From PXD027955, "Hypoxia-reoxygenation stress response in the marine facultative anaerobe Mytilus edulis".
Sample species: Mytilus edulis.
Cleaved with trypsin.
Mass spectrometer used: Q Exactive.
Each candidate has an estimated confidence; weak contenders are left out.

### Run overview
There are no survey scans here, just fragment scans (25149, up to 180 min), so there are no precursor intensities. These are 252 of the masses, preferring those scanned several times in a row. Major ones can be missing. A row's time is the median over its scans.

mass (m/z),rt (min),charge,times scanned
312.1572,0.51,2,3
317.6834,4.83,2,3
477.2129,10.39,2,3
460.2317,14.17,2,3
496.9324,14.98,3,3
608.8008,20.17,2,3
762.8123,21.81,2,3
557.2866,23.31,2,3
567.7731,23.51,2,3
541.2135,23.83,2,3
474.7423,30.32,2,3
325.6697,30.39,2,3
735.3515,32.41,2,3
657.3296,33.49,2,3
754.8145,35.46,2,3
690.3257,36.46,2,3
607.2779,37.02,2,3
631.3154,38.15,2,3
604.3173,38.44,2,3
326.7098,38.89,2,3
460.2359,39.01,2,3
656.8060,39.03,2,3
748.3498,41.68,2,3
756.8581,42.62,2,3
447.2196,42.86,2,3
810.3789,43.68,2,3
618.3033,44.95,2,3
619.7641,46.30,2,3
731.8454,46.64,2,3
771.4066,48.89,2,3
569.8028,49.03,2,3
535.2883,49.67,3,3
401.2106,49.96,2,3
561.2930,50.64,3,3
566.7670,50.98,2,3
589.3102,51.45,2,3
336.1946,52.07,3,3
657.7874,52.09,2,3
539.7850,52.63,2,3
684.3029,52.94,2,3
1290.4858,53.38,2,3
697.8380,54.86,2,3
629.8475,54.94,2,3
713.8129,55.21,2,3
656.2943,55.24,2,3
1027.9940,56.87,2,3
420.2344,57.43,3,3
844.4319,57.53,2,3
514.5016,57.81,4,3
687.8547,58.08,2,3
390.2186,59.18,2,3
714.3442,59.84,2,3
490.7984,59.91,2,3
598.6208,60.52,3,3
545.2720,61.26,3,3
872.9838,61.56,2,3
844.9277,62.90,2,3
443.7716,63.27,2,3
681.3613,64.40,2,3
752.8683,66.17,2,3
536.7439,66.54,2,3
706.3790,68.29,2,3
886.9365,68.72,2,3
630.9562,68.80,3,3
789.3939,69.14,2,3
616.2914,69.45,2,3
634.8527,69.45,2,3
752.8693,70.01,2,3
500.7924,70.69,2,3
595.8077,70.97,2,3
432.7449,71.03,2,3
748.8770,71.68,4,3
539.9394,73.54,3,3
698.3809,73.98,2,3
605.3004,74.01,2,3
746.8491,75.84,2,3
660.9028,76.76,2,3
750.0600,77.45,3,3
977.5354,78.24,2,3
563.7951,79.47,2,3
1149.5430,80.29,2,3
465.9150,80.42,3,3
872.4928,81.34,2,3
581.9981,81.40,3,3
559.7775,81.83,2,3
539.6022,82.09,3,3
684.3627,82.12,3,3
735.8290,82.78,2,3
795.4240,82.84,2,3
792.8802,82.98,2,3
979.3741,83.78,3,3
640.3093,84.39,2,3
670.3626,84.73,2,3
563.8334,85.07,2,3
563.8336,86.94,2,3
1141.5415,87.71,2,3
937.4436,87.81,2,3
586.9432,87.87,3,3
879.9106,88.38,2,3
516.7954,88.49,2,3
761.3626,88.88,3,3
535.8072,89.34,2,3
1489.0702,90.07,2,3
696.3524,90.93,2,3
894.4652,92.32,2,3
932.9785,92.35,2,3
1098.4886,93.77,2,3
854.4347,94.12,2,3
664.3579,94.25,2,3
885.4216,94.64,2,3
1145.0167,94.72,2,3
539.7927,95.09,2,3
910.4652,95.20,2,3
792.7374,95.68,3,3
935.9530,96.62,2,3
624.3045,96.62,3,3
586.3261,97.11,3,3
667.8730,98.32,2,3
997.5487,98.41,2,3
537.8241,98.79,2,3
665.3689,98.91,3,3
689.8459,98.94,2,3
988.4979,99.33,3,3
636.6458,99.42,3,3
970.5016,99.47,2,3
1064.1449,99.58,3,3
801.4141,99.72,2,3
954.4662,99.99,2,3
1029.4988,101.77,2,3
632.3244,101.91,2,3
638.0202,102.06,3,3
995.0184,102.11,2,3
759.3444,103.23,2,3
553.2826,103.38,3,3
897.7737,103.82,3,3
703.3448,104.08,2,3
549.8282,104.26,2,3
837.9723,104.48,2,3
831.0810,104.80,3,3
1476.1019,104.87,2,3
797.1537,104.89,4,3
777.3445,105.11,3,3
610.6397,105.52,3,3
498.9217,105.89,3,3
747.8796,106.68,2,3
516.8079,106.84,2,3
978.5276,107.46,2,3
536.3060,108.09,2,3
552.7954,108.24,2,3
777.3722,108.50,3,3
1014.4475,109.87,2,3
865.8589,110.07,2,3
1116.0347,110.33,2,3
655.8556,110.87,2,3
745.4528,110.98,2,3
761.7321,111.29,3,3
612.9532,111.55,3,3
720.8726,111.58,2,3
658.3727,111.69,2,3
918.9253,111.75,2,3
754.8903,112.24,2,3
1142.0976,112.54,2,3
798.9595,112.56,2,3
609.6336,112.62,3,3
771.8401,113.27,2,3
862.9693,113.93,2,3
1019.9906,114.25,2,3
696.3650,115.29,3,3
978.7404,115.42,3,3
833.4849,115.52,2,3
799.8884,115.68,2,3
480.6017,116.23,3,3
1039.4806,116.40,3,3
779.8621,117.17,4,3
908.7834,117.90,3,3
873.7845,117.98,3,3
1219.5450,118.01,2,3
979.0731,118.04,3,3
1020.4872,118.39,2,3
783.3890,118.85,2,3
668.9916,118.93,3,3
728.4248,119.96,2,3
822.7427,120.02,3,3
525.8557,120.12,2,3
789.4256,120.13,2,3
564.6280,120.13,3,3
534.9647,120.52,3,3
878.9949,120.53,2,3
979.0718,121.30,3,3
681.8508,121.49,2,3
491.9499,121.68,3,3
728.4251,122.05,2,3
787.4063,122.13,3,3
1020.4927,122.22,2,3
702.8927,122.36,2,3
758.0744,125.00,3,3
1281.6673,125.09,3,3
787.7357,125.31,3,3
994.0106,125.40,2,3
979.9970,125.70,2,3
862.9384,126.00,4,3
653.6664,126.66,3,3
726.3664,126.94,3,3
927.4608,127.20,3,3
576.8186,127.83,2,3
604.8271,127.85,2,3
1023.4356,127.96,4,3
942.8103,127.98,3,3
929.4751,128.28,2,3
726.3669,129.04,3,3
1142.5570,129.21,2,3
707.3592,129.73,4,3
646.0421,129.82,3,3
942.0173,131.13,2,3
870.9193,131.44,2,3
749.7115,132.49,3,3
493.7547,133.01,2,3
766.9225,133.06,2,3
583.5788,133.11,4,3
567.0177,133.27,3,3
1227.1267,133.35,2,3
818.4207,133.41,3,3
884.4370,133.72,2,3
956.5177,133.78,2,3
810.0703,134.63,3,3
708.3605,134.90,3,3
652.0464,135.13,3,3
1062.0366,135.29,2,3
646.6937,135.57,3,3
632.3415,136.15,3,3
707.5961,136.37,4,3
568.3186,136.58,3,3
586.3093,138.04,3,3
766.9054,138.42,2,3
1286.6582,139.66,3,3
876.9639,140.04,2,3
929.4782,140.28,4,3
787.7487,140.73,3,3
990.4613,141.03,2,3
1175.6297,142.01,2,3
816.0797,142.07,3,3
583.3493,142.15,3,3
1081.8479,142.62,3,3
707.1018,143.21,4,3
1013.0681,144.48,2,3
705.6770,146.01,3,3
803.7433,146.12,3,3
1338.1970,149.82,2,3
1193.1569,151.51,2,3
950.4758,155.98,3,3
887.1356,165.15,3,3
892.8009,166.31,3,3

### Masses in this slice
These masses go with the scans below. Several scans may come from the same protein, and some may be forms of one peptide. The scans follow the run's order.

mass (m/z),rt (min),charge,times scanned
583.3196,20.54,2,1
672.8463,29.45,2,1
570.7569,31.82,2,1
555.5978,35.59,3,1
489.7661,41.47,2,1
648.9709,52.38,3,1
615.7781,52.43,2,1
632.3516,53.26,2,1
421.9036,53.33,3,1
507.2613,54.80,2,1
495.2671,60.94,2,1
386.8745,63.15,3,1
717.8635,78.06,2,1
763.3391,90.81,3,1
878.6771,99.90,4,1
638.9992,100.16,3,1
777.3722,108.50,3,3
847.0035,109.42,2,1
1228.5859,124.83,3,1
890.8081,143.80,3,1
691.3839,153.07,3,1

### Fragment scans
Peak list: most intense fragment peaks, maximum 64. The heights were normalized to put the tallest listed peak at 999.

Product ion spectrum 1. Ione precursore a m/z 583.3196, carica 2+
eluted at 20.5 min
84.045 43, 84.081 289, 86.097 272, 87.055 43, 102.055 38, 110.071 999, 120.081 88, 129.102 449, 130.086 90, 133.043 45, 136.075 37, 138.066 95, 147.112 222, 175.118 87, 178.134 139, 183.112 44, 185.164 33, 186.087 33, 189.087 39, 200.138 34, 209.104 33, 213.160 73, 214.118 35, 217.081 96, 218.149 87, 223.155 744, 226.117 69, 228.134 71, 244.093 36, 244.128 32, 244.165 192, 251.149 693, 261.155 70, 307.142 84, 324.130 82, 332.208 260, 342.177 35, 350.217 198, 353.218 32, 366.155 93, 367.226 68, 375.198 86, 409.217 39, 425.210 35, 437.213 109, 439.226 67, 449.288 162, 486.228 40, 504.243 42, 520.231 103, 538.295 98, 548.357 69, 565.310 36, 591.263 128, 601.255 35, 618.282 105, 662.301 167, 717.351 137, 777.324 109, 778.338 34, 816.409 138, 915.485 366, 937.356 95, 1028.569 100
ID: HLVVVNENNK
Conf.: 99%
Runners-up: none found
Interpreted peaks: Imm-E-H2O 84.045, Imm-K-NH3 84.081, Imm-L/I 86.097, Imm-N 87.055, Imm-E 102.055, Imm-H 110.071, y1-H2O 129.102, y1-NH3 130.086, y1 147.112, int LV-CO 185.164, int LV 213.160, int VN 214.118, a2 223.155, int NE 244.093, y2-NH3 244.128, b2 251.149, y2 261.155, b3-H2O 332.208, b3 350.217, y3 375.198, b4 449.288, y4-H2O 486.228, y4 504.243, b5 548.357, y5-NH3 601.255, y5 618.282, y6 717.351, y8 915.485, y9 1028.569

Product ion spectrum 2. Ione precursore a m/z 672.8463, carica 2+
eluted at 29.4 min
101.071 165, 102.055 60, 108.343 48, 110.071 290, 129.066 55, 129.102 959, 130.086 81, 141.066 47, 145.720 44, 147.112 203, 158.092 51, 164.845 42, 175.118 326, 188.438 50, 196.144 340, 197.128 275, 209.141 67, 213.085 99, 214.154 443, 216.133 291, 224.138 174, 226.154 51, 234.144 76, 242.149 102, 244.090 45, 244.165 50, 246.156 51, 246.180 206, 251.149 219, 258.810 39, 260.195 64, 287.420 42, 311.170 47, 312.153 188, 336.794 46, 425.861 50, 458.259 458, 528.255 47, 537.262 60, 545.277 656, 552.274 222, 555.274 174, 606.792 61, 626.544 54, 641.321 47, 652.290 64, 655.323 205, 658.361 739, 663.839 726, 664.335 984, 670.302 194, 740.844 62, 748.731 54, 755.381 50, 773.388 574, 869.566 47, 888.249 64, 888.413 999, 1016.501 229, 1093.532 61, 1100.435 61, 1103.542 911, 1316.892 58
ID: QLSKDDIGNQAR
Conf.: 99%
Runners-up: none found
Interpreted peaks: a1 101.071, y1-NH3 158.092, y1 175.118, a2 214.154, int SK 216.133, b2-H2O 224.138, b2 242.149, y2 246.156, b3-H2O 311.170, b3-NH3 312.153, y5-NH3 528.255, y5 545.277, y10^2 552.274, b5-NH3 555.274, y6 658.361, precursor-H2O^2 663.839, precursor-NH3^2 664.335, b6-NH3 670.302, y7-H2O 755.381, y7 773.388, y8 888.413, y9 1016.501, y10 1103.542

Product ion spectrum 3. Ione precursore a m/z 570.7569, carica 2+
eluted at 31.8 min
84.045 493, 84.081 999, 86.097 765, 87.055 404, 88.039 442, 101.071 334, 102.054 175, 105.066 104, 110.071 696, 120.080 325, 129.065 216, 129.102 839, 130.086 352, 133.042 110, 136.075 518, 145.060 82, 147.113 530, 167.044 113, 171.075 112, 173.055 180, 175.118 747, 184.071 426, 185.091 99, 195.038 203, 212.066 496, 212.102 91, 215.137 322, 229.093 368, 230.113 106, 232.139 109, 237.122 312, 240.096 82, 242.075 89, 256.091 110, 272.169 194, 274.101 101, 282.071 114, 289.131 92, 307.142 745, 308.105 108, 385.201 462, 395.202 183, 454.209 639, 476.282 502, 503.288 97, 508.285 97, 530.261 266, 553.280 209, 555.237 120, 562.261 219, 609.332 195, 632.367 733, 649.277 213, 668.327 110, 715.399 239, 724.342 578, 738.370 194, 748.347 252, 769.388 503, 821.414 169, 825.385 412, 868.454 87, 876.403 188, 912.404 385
ID: NNSTGNVFC(cam)K
Conf.: 99%
Runners-up: none found
Interpreted peaks: Imm-K-NH3 84.081, a1 87.055, Imm-F 120.080, y1-H2O 129.102, y1-NH3 130.086, Imm-C(cam) 133.042, y1 147.113, b2-NH3 212.066, b2 229.093, y2-H2O 289.131, y2 307.142, y3 454.209, y4 553.280, y6 724.342, y7 825.385

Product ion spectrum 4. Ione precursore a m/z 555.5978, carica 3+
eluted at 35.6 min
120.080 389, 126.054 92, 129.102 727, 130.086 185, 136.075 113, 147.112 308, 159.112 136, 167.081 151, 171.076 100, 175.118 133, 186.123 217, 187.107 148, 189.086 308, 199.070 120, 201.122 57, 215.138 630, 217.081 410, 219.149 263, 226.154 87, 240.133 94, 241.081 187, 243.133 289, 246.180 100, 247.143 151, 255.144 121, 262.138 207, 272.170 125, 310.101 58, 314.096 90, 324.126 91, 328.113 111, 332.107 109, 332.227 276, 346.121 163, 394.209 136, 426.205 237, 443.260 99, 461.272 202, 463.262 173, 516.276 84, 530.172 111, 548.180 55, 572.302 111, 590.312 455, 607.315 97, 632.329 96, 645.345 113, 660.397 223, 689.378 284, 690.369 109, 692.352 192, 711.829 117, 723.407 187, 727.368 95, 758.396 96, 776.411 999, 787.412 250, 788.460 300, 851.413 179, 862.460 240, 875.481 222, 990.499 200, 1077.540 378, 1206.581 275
ID: LESEESDVSVEEGKK
Conf.: 99%
Runners-up: none found
Interpreted peaks: y1-H2O 129.102, y1-NH3 130.086, y1 147.112, a2 215.138, b2 243.133, int ESD-H2O 314.096, int ESE-H2O 328.113, int ESD 332.107, y3 332.227, int ESE 346.121, y4-H2O 443.260, y4 461.272, y5-H2O 572.302, y5 590.312, y6 689.378, y13^2 711.829, y7-H2O 758.396, y7 776.411, y8 875.481, y9 990.499, y10 1077.540, y11 1206.581

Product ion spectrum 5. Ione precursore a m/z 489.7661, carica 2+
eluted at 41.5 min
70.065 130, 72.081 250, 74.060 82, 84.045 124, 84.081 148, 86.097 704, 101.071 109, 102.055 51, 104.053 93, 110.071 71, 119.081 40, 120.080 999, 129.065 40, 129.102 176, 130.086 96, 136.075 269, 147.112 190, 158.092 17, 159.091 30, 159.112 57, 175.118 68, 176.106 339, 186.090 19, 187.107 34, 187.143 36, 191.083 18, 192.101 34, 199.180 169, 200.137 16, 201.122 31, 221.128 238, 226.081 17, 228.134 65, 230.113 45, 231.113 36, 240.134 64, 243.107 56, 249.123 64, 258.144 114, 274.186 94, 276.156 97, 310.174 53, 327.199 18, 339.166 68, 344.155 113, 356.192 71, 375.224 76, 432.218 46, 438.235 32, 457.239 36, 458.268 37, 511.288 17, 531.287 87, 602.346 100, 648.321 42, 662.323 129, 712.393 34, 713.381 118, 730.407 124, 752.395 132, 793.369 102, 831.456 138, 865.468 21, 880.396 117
ID: FTQNLVEK
Conf.: 99%
Runners-up: none found
Interpreted peaks: Imm-V 72.081, Imm-T 74.060, Imm-E-H2O 84.045, Imm-K-NH3 84.081, Imm-L/I 86.097, Imm-Q 101.071, Imm-E 102.055, Imm-F 120.080, y1-H2O 129.102, y1-NH3 130.086, y1 147.112, int NL-CO 200.137, a2 221.128, int NL 228.134, int TQ 230.113, b2-H2O 231.113, int QN 243.107, b2 249.123, y2-H2O 258.144, y2 276.156, int NLV 327.199, int TQN 344.155, int QNL 356.192, y3 375.224, int TQNL 457.239, y5 602.346, y6-H2O 712.393, y6-NH3 713.381, y6 730.407, y7 831.456

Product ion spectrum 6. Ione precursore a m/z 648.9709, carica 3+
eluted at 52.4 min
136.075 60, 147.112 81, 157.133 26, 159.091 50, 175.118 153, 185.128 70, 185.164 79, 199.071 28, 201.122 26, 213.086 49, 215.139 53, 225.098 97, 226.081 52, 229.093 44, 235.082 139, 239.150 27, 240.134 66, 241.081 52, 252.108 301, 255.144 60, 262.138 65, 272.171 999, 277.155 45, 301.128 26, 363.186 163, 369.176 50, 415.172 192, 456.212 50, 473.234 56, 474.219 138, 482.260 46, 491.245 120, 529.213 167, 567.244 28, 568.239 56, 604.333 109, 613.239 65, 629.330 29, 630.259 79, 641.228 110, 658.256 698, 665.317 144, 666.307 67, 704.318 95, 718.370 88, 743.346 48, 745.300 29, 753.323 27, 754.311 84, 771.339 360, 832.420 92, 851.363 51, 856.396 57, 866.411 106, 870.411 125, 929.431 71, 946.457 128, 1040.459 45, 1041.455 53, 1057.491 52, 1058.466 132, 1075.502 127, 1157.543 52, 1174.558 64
ID: NHYNEIVENNNLQTDK
Conf.: 75%
Runners-up: none found
Interpreted peaks: Imm-Y 136.075, y1 147.112, int NN 229.093, b2-NH3 235.082, b2 252.108, y2 262.138, int HY 301.128, y3 363.186, b3 415.172, y4-H2O 473.234, y4-NH3 474.219, y4 491.245, b4 529.213, y5 604.333, a5 630.259, b5-NH3 641.228, b5 658.256, y6 718.370, a6 743.346, b6-H2O 753.323, b6-NH3 754.311, b6 771.339, y7 832.420, b7 870.411, y8-NH3 929.431, y8 946.457, y9-H2O 1057.491, y9-NH3 1058.466, y9 1075.502, y10-NH3 1157.543, y10 1174.558

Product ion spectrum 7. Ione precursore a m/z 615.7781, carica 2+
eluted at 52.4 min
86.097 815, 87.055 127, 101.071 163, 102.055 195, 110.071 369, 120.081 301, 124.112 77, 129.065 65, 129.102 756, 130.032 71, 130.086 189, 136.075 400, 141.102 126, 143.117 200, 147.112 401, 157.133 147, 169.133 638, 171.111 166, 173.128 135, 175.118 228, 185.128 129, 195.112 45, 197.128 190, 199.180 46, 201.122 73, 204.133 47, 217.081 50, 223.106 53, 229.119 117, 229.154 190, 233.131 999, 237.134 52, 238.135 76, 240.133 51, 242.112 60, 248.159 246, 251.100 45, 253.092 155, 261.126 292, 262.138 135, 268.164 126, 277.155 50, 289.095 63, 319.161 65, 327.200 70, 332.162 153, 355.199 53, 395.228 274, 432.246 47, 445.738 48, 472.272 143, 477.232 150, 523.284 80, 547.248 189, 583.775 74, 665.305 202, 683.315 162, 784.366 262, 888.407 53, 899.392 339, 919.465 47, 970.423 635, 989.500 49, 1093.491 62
ID: M(ox)LADTC(cam)GAFTK
Conf.: 99%
Runners-up: none found
Interpreted peaks: Imm-L/I 86.097, int GA-CO 101.071, Imm-F 120.081, int GA 129.065, y1-H2O 129.102, y1-NH3 130.086, y1 147.112, int LA-CO 157.133, int LA 185.128, b2-CH4SO 197.128, int DT 217.081, a2 233.131, y2 248.159, b2 261.126, b3-CH4SO 268.164, int C(cam)GA 289.095, b3 332.162, y3 395.228, y5 523.284, precursor-CH4SO^2 583.775, y6-H2O 665.305, y6 683.315, y7 784.366, y8 899.392, y9 970.423

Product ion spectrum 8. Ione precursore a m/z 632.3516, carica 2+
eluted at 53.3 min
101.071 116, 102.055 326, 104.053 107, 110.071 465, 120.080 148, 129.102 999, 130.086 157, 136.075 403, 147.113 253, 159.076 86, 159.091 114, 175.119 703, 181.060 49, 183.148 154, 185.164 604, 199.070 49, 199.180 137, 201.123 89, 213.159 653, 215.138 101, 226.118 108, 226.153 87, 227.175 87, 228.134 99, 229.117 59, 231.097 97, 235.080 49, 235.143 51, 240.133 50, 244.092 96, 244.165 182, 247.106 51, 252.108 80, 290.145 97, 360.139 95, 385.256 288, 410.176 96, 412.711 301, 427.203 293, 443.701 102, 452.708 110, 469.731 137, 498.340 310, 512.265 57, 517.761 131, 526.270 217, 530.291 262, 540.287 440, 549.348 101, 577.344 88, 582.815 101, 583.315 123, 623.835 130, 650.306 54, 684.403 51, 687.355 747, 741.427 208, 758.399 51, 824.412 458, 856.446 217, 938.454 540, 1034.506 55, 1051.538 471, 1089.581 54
ID: VLLNHFIHDR
Conf.: 99%
Runners-up: none found
Interpreted peaks: Imm-H 110.071, Imm-F 120.080, y1 175.119, a2 185.164, int LL-CO 199.180, b2 213.159, int LL 227.175, int LN 228.134, int NH 252.108, y2 290.145, y3-NH3 410.176, y6^2 412.711, y3 427.203, y7^2 469.731, y8-NH3^2 517.761, y8^2 526.270, y4 540.287, a5 549.348, b5 577.344, y9^2 582.815, y9^2+i 583.315, precursor-NH3^2 623.835, y5 687.355, y6 824.412, y7 938.454, y8-NH3 1034.506, y8 1051.538, b9 1089.581

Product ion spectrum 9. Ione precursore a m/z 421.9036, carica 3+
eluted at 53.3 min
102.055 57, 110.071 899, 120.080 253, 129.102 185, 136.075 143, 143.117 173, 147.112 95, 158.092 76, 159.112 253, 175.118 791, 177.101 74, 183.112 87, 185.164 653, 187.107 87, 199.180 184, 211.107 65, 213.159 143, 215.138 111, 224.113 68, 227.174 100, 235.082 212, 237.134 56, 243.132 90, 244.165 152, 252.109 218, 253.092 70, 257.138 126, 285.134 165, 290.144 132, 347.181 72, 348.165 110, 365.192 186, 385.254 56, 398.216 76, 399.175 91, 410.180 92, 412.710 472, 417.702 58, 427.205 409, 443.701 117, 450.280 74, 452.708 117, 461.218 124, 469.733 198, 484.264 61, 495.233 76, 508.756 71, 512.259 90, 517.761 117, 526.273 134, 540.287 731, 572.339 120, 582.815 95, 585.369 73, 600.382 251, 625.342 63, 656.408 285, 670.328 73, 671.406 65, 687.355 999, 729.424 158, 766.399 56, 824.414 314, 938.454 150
Same neutral mass as scan 8, in a different charge state and at about the same time. Shared peaks include that scan's y4, y5, y6, y6^2, y7, y7^2, y8^2 and y9^2.
ID: VLLNHFIHDR
Conf.: 99%
Runners-up: none found
Interpreted peaks: Imm-H 110.071, Imm-F 120.080, y1-NH3 158.092, y1 175.118, a2 185.164, int LL-CO 199.180, b2 213.159, int NH-CO 224.113, int LL 227.174, int NH 252.109, int HD 253.092, int HF-CO 257.138, int HF 285.134, y2 290.144, int LNH 365.192, int HFI 398.216, int NHF 399.175, y3-NH3 410.180, y6^2 412.710, y3 427.205, y7-NH3^2 461.218, y7^2 469.733, int LNHF 512.259, y8-NH3^2 517.761, y8^2 526.273, y4 540.287, y9^2 582.815, y5-NH3 670.328, y5 687.355, y6 824.414, y7 938.454

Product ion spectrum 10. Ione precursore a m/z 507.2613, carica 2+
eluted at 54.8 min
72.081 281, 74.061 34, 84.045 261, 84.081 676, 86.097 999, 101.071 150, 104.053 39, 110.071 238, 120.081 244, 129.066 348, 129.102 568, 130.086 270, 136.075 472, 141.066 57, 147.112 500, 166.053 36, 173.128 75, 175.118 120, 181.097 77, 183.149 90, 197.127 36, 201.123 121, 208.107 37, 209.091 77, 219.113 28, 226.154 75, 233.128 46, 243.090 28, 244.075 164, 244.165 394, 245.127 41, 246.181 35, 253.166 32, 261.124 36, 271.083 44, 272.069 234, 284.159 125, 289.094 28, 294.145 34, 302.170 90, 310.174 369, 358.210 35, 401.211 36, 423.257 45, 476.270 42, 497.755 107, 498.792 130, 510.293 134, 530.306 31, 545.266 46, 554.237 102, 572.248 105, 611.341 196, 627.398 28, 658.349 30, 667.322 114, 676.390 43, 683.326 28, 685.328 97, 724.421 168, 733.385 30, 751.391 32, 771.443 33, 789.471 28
ID: QC(cam)LTSLYK isolated at M+1
Conf.: 99%
Runners-up: none found
Interpreted peaks: Imm-T 74.061, Imm-Q-NH3 84.045, Imm-K-NH3 84.081, Imm-L/I 86.097, a1 101.071, y1-H2O 129.102, y1-NH3 130.086, Imm-Y 136.075, y1 147.112, int SL-CO 173.128, int SL 201.123, b2-H2O 271.083, b2-NH3 272.069, int LTS-H2O 284.159, b2 289.094, int LTS 302.170, y2 310.174, y3 423.257, precursor-H2O^2 497.755, y4 510.293, b5-H2O 572.248, y5 611.341, b6-H2O 685.328, y6 724.421

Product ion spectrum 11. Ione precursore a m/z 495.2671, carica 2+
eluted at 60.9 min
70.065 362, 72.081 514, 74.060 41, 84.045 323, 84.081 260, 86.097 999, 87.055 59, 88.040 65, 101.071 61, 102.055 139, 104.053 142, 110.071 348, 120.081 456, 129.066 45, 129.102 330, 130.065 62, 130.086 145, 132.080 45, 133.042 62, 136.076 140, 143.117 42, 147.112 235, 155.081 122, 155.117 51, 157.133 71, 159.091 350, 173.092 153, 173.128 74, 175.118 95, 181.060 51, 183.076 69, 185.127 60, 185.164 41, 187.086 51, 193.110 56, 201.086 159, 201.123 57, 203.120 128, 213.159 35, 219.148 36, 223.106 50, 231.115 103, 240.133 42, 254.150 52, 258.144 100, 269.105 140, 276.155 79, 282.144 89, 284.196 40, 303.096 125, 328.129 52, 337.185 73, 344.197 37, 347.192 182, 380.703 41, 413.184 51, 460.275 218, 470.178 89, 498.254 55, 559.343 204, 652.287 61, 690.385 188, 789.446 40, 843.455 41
ID: EAVMVLAEK
Conf.: 90%
Runners-up: none found
Interpreted peaks: Imm-V 72.081, Imm-E-H2O 84.045, Imm-K-NH3 84.081, Imm-L/I 86.097, a1 102.055, Imm-M 104.053, y1-H2O 129.102, y1-NH3 130.086, y1 147.112, int LA-CO 157.133, a2 173.092, b2-H2O 183.076, int LA 185.127, int VL-CO 185.164, b2 201.086, int VM-CO 203.120, int VL 213.159, int VM 231.115, y2-H2O 258.144, y2 276.155, b3-H2O 282.144, int VLA 284.196, y6-NH3^2 337.185, int MVL 344.197, y3 347.192, b4-H2O 413.184, y4 460.275, y5 559.343, y6 690.385, y7 789.446, y8-NH3 843.455

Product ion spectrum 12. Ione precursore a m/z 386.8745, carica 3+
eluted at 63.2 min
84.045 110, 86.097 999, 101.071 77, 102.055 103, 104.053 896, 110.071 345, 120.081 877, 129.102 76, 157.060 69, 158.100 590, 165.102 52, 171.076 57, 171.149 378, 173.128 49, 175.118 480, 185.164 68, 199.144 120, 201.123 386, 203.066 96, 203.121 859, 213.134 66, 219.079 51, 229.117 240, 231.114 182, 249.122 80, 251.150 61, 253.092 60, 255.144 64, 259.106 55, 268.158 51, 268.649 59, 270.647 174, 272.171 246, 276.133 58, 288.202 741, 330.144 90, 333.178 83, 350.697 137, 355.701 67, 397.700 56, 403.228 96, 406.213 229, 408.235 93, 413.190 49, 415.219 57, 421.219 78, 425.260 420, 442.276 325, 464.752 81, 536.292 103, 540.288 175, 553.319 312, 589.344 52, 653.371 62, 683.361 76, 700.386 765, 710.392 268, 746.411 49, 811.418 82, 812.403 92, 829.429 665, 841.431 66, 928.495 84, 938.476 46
ID: MVVEFQHLR
Conf.: 99%
Runners-up: none found
Interpreted peaks: Imm-E-H2O 84.045, Imm-L/I 86.097, Imm-Q 101.071, Imm-E 102.055, Imm-M 104.053, Imm-H 110.071, Imm-F 120.081, int VV-CO 171.149, y1 175.118, int VV 199.144, int VE-CO 201.123, a2 203.121, y3^2 213.134, int VE 229.117, b2 231.114, int HL 251.150, y4-NH3^2 268.649, int FQ 276.133, y2 288.202, y5^2 350.697, y6-H2O^2 406.213, y3-NH3 408.235, int FQH 413.190, y6^2 415.219, y3 425.260, y7^2 464.752, y4-NH3 536.292, y4 553.319, y5-NH3 683.361, y5 700.386, y6-H2O 811.418, y6-NH3 812.403, y6 829.429, y7 928.495

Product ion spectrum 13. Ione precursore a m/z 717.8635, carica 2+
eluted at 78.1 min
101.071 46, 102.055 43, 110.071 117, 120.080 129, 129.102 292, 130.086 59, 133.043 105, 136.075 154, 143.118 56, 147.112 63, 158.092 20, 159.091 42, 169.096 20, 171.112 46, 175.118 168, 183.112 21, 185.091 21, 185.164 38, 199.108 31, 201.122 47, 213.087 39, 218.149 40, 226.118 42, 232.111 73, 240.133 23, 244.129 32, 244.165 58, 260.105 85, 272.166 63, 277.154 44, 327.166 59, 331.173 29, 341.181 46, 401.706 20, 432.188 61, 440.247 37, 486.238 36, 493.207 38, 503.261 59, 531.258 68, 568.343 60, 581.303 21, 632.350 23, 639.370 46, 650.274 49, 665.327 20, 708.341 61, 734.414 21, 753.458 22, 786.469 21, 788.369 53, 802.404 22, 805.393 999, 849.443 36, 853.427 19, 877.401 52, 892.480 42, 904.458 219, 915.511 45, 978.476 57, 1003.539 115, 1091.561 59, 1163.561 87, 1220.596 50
ID: TGIC(cam)VVPGSGFGQR
Conf.: 90%
Runners-up: none found
Interpreted peaks: Imm-Q 101.071, Imm-F 120.080, Imm-C(cam) 133.043, int GI-CO 143.118, y1-NH3 158.092, int GI 171.112, y1 175.118, int C(cam)V-CO 232.111, a3 244.165, int C(cam)V 260.105, int VPGS 341.181, b4 432.188, a5 503.261, b5 531.258, y7 708.341, y8-NH3 788.369, y8 805.393, b9-H2O 853.427, y9 904.458, y11 1163.561

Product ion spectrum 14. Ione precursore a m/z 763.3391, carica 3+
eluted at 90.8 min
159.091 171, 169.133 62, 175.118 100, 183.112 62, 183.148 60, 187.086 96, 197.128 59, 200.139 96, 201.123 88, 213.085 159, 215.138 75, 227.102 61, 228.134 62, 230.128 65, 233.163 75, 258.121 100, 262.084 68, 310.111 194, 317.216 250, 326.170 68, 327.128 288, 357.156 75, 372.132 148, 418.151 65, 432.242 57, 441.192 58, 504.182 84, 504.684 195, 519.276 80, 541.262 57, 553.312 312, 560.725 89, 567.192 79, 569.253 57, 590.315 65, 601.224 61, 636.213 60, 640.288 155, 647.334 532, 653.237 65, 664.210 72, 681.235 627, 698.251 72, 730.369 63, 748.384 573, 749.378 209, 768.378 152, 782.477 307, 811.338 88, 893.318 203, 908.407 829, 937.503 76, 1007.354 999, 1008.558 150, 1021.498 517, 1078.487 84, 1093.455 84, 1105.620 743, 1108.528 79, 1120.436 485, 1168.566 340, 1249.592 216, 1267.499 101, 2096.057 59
ID: DGHPC(cam)NPDNIFLC(cam)TGASDGIK
Conf.: 99%
Runners-up: none found
Interpreted peaks: int NI-CO 200.139, int PD 213.085, int NI 228.134, int C(cam)T 262.084, b3 310.111, y3 317.216, int NPD 327.128, int PC(cam)N 372.132, y4 432.242, b9^2 504.182, y5 519.276, b10^2 560.725, b5 567.192, y6 590.315, y7 647.334, a6 653.237, b6-NH3 664.210, b6 681.235, int PC(cam)NPDN 698.251, y8-H2O 730.369, y8 748.384, b8 893.318, y9 908.407, b9 1007.354, y10 1021.498, y20-NH3^2 1078.487, b10 1120.436, y11 1168.566, b11 1267.499

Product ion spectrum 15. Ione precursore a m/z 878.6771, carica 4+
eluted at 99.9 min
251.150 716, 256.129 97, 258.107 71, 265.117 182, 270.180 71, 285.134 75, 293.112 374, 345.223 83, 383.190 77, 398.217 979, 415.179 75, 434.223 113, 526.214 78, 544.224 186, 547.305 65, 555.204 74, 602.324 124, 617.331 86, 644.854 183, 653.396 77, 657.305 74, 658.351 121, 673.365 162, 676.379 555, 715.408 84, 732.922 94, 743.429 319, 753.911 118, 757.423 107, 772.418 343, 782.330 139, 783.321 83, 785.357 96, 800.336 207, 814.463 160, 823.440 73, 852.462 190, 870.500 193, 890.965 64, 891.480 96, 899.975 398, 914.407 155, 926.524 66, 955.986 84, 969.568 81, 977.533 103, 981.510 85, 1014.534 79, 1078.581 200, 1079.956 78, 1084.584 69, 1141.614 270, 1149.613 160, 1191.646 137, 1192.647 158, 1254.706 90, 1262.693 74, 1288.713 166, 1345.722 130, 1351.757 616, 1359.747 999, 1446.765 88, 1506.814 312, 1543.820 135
ID: EQGEEQVPSTEELQEPGTPTGPPLEHIQEIGR
Conf.: 90%
Runners-up: none found
Interpreted peaks: int PGT 256.129, b2 258.107, y3 345.223, int PSTE 415.179, int PSTEE 544.224, b5-H2O 555.204, y5 602.324, y11^2 644.854, int PSTEEL 657.305, y12^2 673.365, y6 715.408, y14^2 772.418, b7-H2O 782.330, b7-NH3 783.321, b7 800.336, y7 852.462, y17-H2O^2 890.965, y17^2 899.975, y18-NH3^2 955.986, y8 981.510, y10 1191.646, y10+i 1192.647, y11 1288.713, y12 1345.722, y13 1446.765, y14 1543.820

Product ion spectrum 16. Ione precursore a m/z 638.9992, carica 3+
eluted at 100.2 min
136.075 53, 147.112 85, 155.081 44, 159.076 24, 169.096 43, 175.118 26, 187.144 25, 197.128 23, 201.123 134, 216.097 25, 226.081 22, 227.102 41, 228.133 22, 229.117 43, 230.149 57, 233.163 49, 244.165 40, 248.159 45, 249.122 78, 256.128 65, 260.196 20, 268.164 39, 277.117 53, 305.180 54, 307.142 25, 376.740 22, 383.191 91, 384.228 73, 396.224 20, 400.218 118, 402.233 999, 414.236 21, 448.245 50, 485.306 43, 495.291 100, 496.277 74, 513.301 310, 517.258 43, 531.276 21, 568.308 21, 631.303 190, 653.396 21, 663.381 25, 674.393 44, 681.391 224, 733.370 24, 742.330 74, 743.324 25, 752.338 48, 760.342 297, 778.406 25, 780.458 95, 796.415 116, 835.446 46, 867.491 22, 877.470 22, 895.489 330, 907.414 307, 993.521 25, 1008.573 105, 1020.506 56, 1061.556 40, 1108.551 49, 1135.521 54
ID: VGDKLPAVDLFENDPGTK
Conf.: 99%
Runners-up: none found
Interpreted peaks: y1 147.112, int PG 155.081, int GT 159.076, int PA 169.096, int DL-CO 201.123, int DL 229.117, y2-H2O 230.149, y2 248.159, int FE-CO 249.122, int PGT 256.128, int PAV 268.164, int FE 277.117, y3 305.180, b4-NH3 383.191, b4 400.218, y4 402.233, int GDKL 414.236, b9^2 448.245, a5 485.306, b5-H2O 495.291, b5-NH3 496.277, b5 513.301, y5 517.258, y6 631.303, a7 653.396, b7-H2O 663.381, b7 681.391, y7-H2O 742.330, y7-NH3 743.324, y7 760.342, b8 780.458, a9 867.491, b9-H2O 877.470, b9 895.489, y8 907.414, b10 1008.573, y9 1020.506, y10 1135.521

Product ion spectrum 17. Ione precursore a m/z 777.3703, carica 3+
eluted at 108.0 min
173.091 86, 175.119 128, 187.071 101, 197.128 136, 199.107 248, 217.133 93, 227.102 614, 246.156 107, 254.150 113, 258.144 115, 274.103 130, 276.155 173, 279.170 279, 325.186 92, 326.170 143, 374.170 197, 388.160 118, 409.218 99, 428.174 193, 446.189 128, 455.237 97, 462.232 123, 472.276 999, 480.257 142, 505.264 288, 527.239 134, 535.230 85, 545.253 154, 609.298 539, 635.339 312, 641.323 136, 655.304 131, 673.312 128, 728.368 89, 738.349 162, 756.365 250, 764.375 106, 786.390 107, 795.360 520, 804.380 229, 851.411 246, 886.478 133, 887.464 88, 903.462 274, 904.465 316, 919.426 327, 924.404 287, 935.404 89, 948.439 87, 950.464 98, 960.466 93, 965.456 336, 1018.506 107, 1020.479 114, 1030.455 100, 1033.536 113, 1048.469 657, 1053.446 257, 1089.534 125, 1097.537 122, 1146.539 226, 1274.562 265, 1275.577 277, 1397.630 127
ID: none found

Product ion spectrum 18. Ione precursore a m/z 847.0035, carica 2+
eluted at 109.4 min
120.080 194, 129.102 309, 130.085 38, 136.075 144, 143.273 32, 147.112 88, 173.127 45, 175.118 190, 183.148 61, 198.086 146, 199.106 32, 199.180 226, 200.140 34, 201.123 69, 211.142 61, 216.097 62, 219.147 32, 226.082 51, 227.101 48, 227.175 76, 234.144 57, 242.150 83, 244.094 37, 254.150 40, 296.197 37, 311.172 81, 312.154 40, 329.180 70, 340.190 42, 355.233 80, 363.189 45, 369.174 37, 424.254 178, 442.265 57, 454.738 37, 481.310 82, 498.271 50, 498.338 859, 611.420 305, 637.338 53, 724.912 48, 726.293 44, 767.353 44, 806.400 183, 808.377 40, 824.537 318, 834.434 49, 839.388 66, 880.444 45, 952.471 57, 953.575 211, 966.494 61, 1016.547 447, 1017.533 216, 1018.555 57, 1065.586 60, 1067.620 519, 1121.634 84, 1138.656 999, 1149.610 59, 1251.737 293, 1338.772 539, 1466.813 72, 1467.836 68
ID: ILQSIANENVIPLIR
Conf.: 99%
Runners-up: none found
Interpreted peaks: int SI-CO 173.127, y1 175.118, int IP-CO 183.148, int QS-H2O 198.086, a2 199.180, int SI 201.123, int IP 211.142, int QS 216.097, int NE-H2O 226.082, b2 227.175, int LQ 242.150, int NE 244.094, int LQS-H2O 311.172, int LQS 329.180, b3 355.233, b4-H2O 424.254, b4 442.265, y4-NH3 481.310, y4 498.338, y5 611.420, y13-H2O^2 724.912, y7 824.537, y8 953.575, b9-NH3 966.494, y9 1067.620, y10-NH3 1121.634, y10 1138.656, y11 1251.737, y12 1338.772

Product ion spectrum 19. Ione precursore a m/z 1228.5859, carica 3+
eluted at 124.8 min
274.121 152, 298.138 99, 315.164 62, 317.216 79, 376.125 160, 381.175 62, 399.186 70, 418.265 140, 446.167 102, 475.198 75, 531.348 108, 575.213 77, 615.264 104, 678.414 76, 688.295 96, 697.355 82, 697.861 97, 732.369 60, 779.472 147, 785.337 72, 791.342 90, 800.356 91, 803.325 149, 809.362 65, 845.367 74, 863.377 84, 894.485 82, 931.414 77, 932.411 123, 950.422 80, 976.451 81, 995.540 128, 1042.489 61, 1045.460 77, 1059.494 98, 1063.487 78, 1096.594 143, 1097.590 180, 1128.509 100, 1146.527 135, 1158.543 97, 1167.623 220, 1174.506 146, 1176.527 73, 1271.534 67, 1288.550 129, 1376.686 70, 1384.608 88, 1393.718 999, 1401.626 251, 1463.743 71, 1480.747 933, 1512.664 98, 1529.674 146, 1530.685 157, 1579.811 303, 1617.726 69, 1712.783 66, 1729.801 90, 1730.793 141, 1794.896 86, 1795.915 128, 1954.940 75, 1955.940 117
ID: C(cam)IGDELDKNENIQSLC(cam)SQVSPEATTDTFLTVAK
Conf.: 99%
Runners-up: none found
Interpreted peaks: b2 274.121, int PEA 298.138, int SQV 315.164, y3 317.216, int C(cam)SQ 376.125, int PEAT 399.186, y4 418.265, b4 446.167, int C(cam)SQV 475.198, y5 531.348, b5 575.213, int PEATTD 615.264, y6 678.414, b6 688.295, y13^2 697.355, y13^2+i 697.861, y14-NH3^2 732.369, y7 779.472, b14-NH3^2 800.356, b7 803.325, y8 894.485, b8 931.414, y9 995.540, b9 1045.460, y10 1096.594, y10+i 1097.590, y11 1167.623, b10 1174.506, b11-NH3 1271.534, b11 1288.550, y13-NH3 1376.686, b12-NH3 1384.608, y13 1393.718, b12 1401.626, y14-NH3 1463.743, y14 1480.747, b13-NH3 1512.664, b13 1529.674, b13+i 1530.685, y15 1579.811, b15-NH3 1712.783, b15 1729.801, b15+i 1730.793, y17 1794.896, y18 1954.940, y18+i 1955.940

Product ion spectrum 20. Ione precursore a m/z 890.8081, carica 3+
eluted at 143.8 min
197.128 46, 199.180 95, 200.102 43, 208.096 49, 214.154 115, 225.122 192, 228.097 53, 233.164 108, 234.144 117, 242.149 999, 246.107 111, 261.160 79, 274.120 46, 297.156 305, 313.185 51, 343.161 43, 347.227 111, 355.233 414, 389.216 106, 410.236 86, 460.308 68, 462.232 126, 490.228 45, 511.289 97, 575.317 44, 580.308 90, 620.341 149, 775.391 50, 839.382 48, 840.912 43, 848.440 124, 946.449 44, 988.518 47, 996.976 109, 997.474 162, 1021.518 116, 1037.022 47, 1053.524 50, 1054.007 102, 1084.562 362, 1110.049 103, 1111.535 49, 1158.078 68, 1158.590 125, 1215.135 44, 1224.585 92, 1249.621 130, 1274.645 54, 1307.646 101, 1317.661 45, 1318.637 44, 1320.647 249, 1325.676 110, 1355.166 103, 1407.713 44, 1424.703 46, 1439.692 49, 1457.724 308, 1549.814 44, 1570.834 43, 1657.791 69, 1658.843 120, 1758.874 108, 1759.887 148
ID: IQLFPAQLTSIHADLC(cam)QLC(cam)LLSK isolated at M+1
Conf.: 85%
Runners-up: none found
Interpreted peaks: int AQ 200.102, a2 214.154, b2-NH3 225.122, int LF-CO 233.164, y2 234.144, b2 242.149, int LF 261.160, int LC(cam) 274.120, int PAQ 297.156, int AQL 313.185, y3 347.227, b3 355.233, int QLF 389.216, int PAQL 410.236, y4 460.308, int PAQLT 511.289, y5 620.341, y8 1021.518, y19^2 1084.562, y20^2 1158.078, y20^2+i 1158.590, y10 1249.621, y11 1320.647, y12-H2O 1439.692, y12 1457.724, y15 1758.874, y15+i 1759.887

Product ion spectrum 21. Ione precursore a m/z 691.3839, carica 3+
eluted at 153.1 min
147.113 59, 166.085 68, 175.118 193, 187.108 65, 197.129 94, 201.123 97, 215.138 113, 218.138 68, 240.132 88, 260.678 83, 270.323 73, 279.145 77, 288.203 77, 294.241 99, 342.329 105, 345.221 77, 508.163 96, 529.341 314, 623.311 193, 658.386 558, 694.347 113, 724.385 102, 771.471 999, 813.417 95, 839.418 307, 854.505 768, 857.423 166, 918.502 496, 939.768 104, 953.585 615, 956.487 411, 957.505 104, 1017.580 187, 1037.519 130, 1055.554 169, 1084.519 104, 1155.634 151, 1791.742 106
ID: ELEKLEDVVVM(ox)LEQILR
Conf.: 99%
Runners-up: none found
Interpreted peaks: y1 175.118, a2 215.138, y2 288.203, y4 529.341, y5 658.386, b6-H2O 724.385, y6 771.471, b7-H2O 839.418, y7-CH4SO 854.505, b7 857.423, y7 918.502, b8 956.487, y8 1017.580, b9 1055.554

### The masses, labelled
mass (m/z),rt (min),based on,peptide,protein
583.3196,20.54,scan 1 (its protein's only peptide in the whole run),HLVVVNENNK,Chloride channel protein (A0A8S3QMI8) (rests on one peptide)
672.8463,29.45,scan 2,QLSKDDIGNQAR,BAX (A0A8S3Q714)
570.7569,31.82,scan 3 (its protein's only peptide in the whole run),NNSTGNVFC(cam)K,Oxysterol-binding protein (A0A8S3R7N6) (rests on one peptide)
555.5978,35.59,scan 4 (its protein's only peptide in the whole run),LESEESDVSVEEGKK,XRCC5 (A0A8S3TJP4) (rests on one peptide)
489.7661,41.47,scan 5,FTQNLVEK,COP9 signalosome complex subunit 3 (A0A8S3R702)
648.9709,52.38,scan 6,NHYNEIVENNNLQTDK (uncertain),-
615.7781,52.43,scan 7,M(ox)LADTC(cam)GAFTK,Peroxiredoxin-5 (A0A8S3T2U7)
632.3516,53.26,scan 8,VLLNHFIHDR,BAX (A0A8S3Q714)
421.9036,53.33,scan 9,VLLNHFIHDR,BAX (A0A8S3Q714)
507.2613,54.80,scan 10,QC(cam)LTSLYK isolated at M+1,COP9 signalosome complex subunit 3 (A0A8S3R702)
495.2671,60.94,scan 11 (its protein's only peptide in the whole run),EAVMVLAEK,SLC35C1 (A0A8S3Q6Q8) (rests on one peptide)
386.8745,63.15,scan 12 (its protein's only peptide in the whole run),MVVEFQHLR,ATPeV0D (A0A8S3S0H0) (rests on one peptide)
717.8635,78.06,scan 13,TGIC(cam)VVPGSGFGQR,alanine transaminase (A0A8S3T1M6)
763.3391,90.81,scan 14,DGHPC(cam)NPDNIFLC(cam)TGASDGIK,alanine transaminase (A0A8S3T1M6)
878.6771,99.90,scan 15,EQGEEQVPSTEELQEPGTPTGPPLEHIQEIGR,BAX (A0A8S3Q714)
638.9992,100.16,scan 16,VGDKLPAVDLFENDPGTK,Peroxiredoxin-5 (A0A8S3T2U7)
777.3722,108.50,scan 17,unassigned,-
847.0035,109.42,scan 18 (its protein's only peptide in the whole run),ILQSIANENVIPLIR,Solute carrier family 12 member 8 (A0A8S3QW86) (rests on one peptide)
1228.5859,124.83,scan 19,C(cam)IGDELDKNENIQSLC(cam)SQVSPEATTDTFLTVAK,BAX (A0A8S3Q714)
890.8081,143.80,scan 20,IQLFPAQLTSIHADLC(cam)QLC(cam)LLSK isolated at M+1,COP9 signalosome complex subunit 3 (A0A8S3R702)
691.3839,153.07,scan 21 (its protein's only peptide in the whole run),ELEKLEDVVVM(ox)LEQILR,Rho family-interacting cell polarization regulator 1 (A0A8S3VF79) (rests on one peptide)

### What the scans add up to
- Scans 2, 8, 9, 15 and 19: 4 peptides of BAX (MEDL_7787, A0A8S3Q714). These scans cover residues 23-44, 48-79 and 83-115 of its 209 residues.
- Scans 5, 10 and 20: 3 peptides of COP9 signalosome complex subunit 3 (MEDL_18929, A0A8S3R702). These scans cover residues 343-350, 367-389 and 533-540 of its 661 residues.
- Scans 7 and 16: 2 peptides of Peroxiredoxin-5 (MEDL_38840, A0A8S3T2U7). These scans cover residues 36-53 and 127-137 of its 190 residues.
- Scans 13 and 14: 2 peptides of alanine transaminase (MEDL_40792, A0A8S3T1M6). These scans cover residues 70-90 and 332-345 of its 381 residues.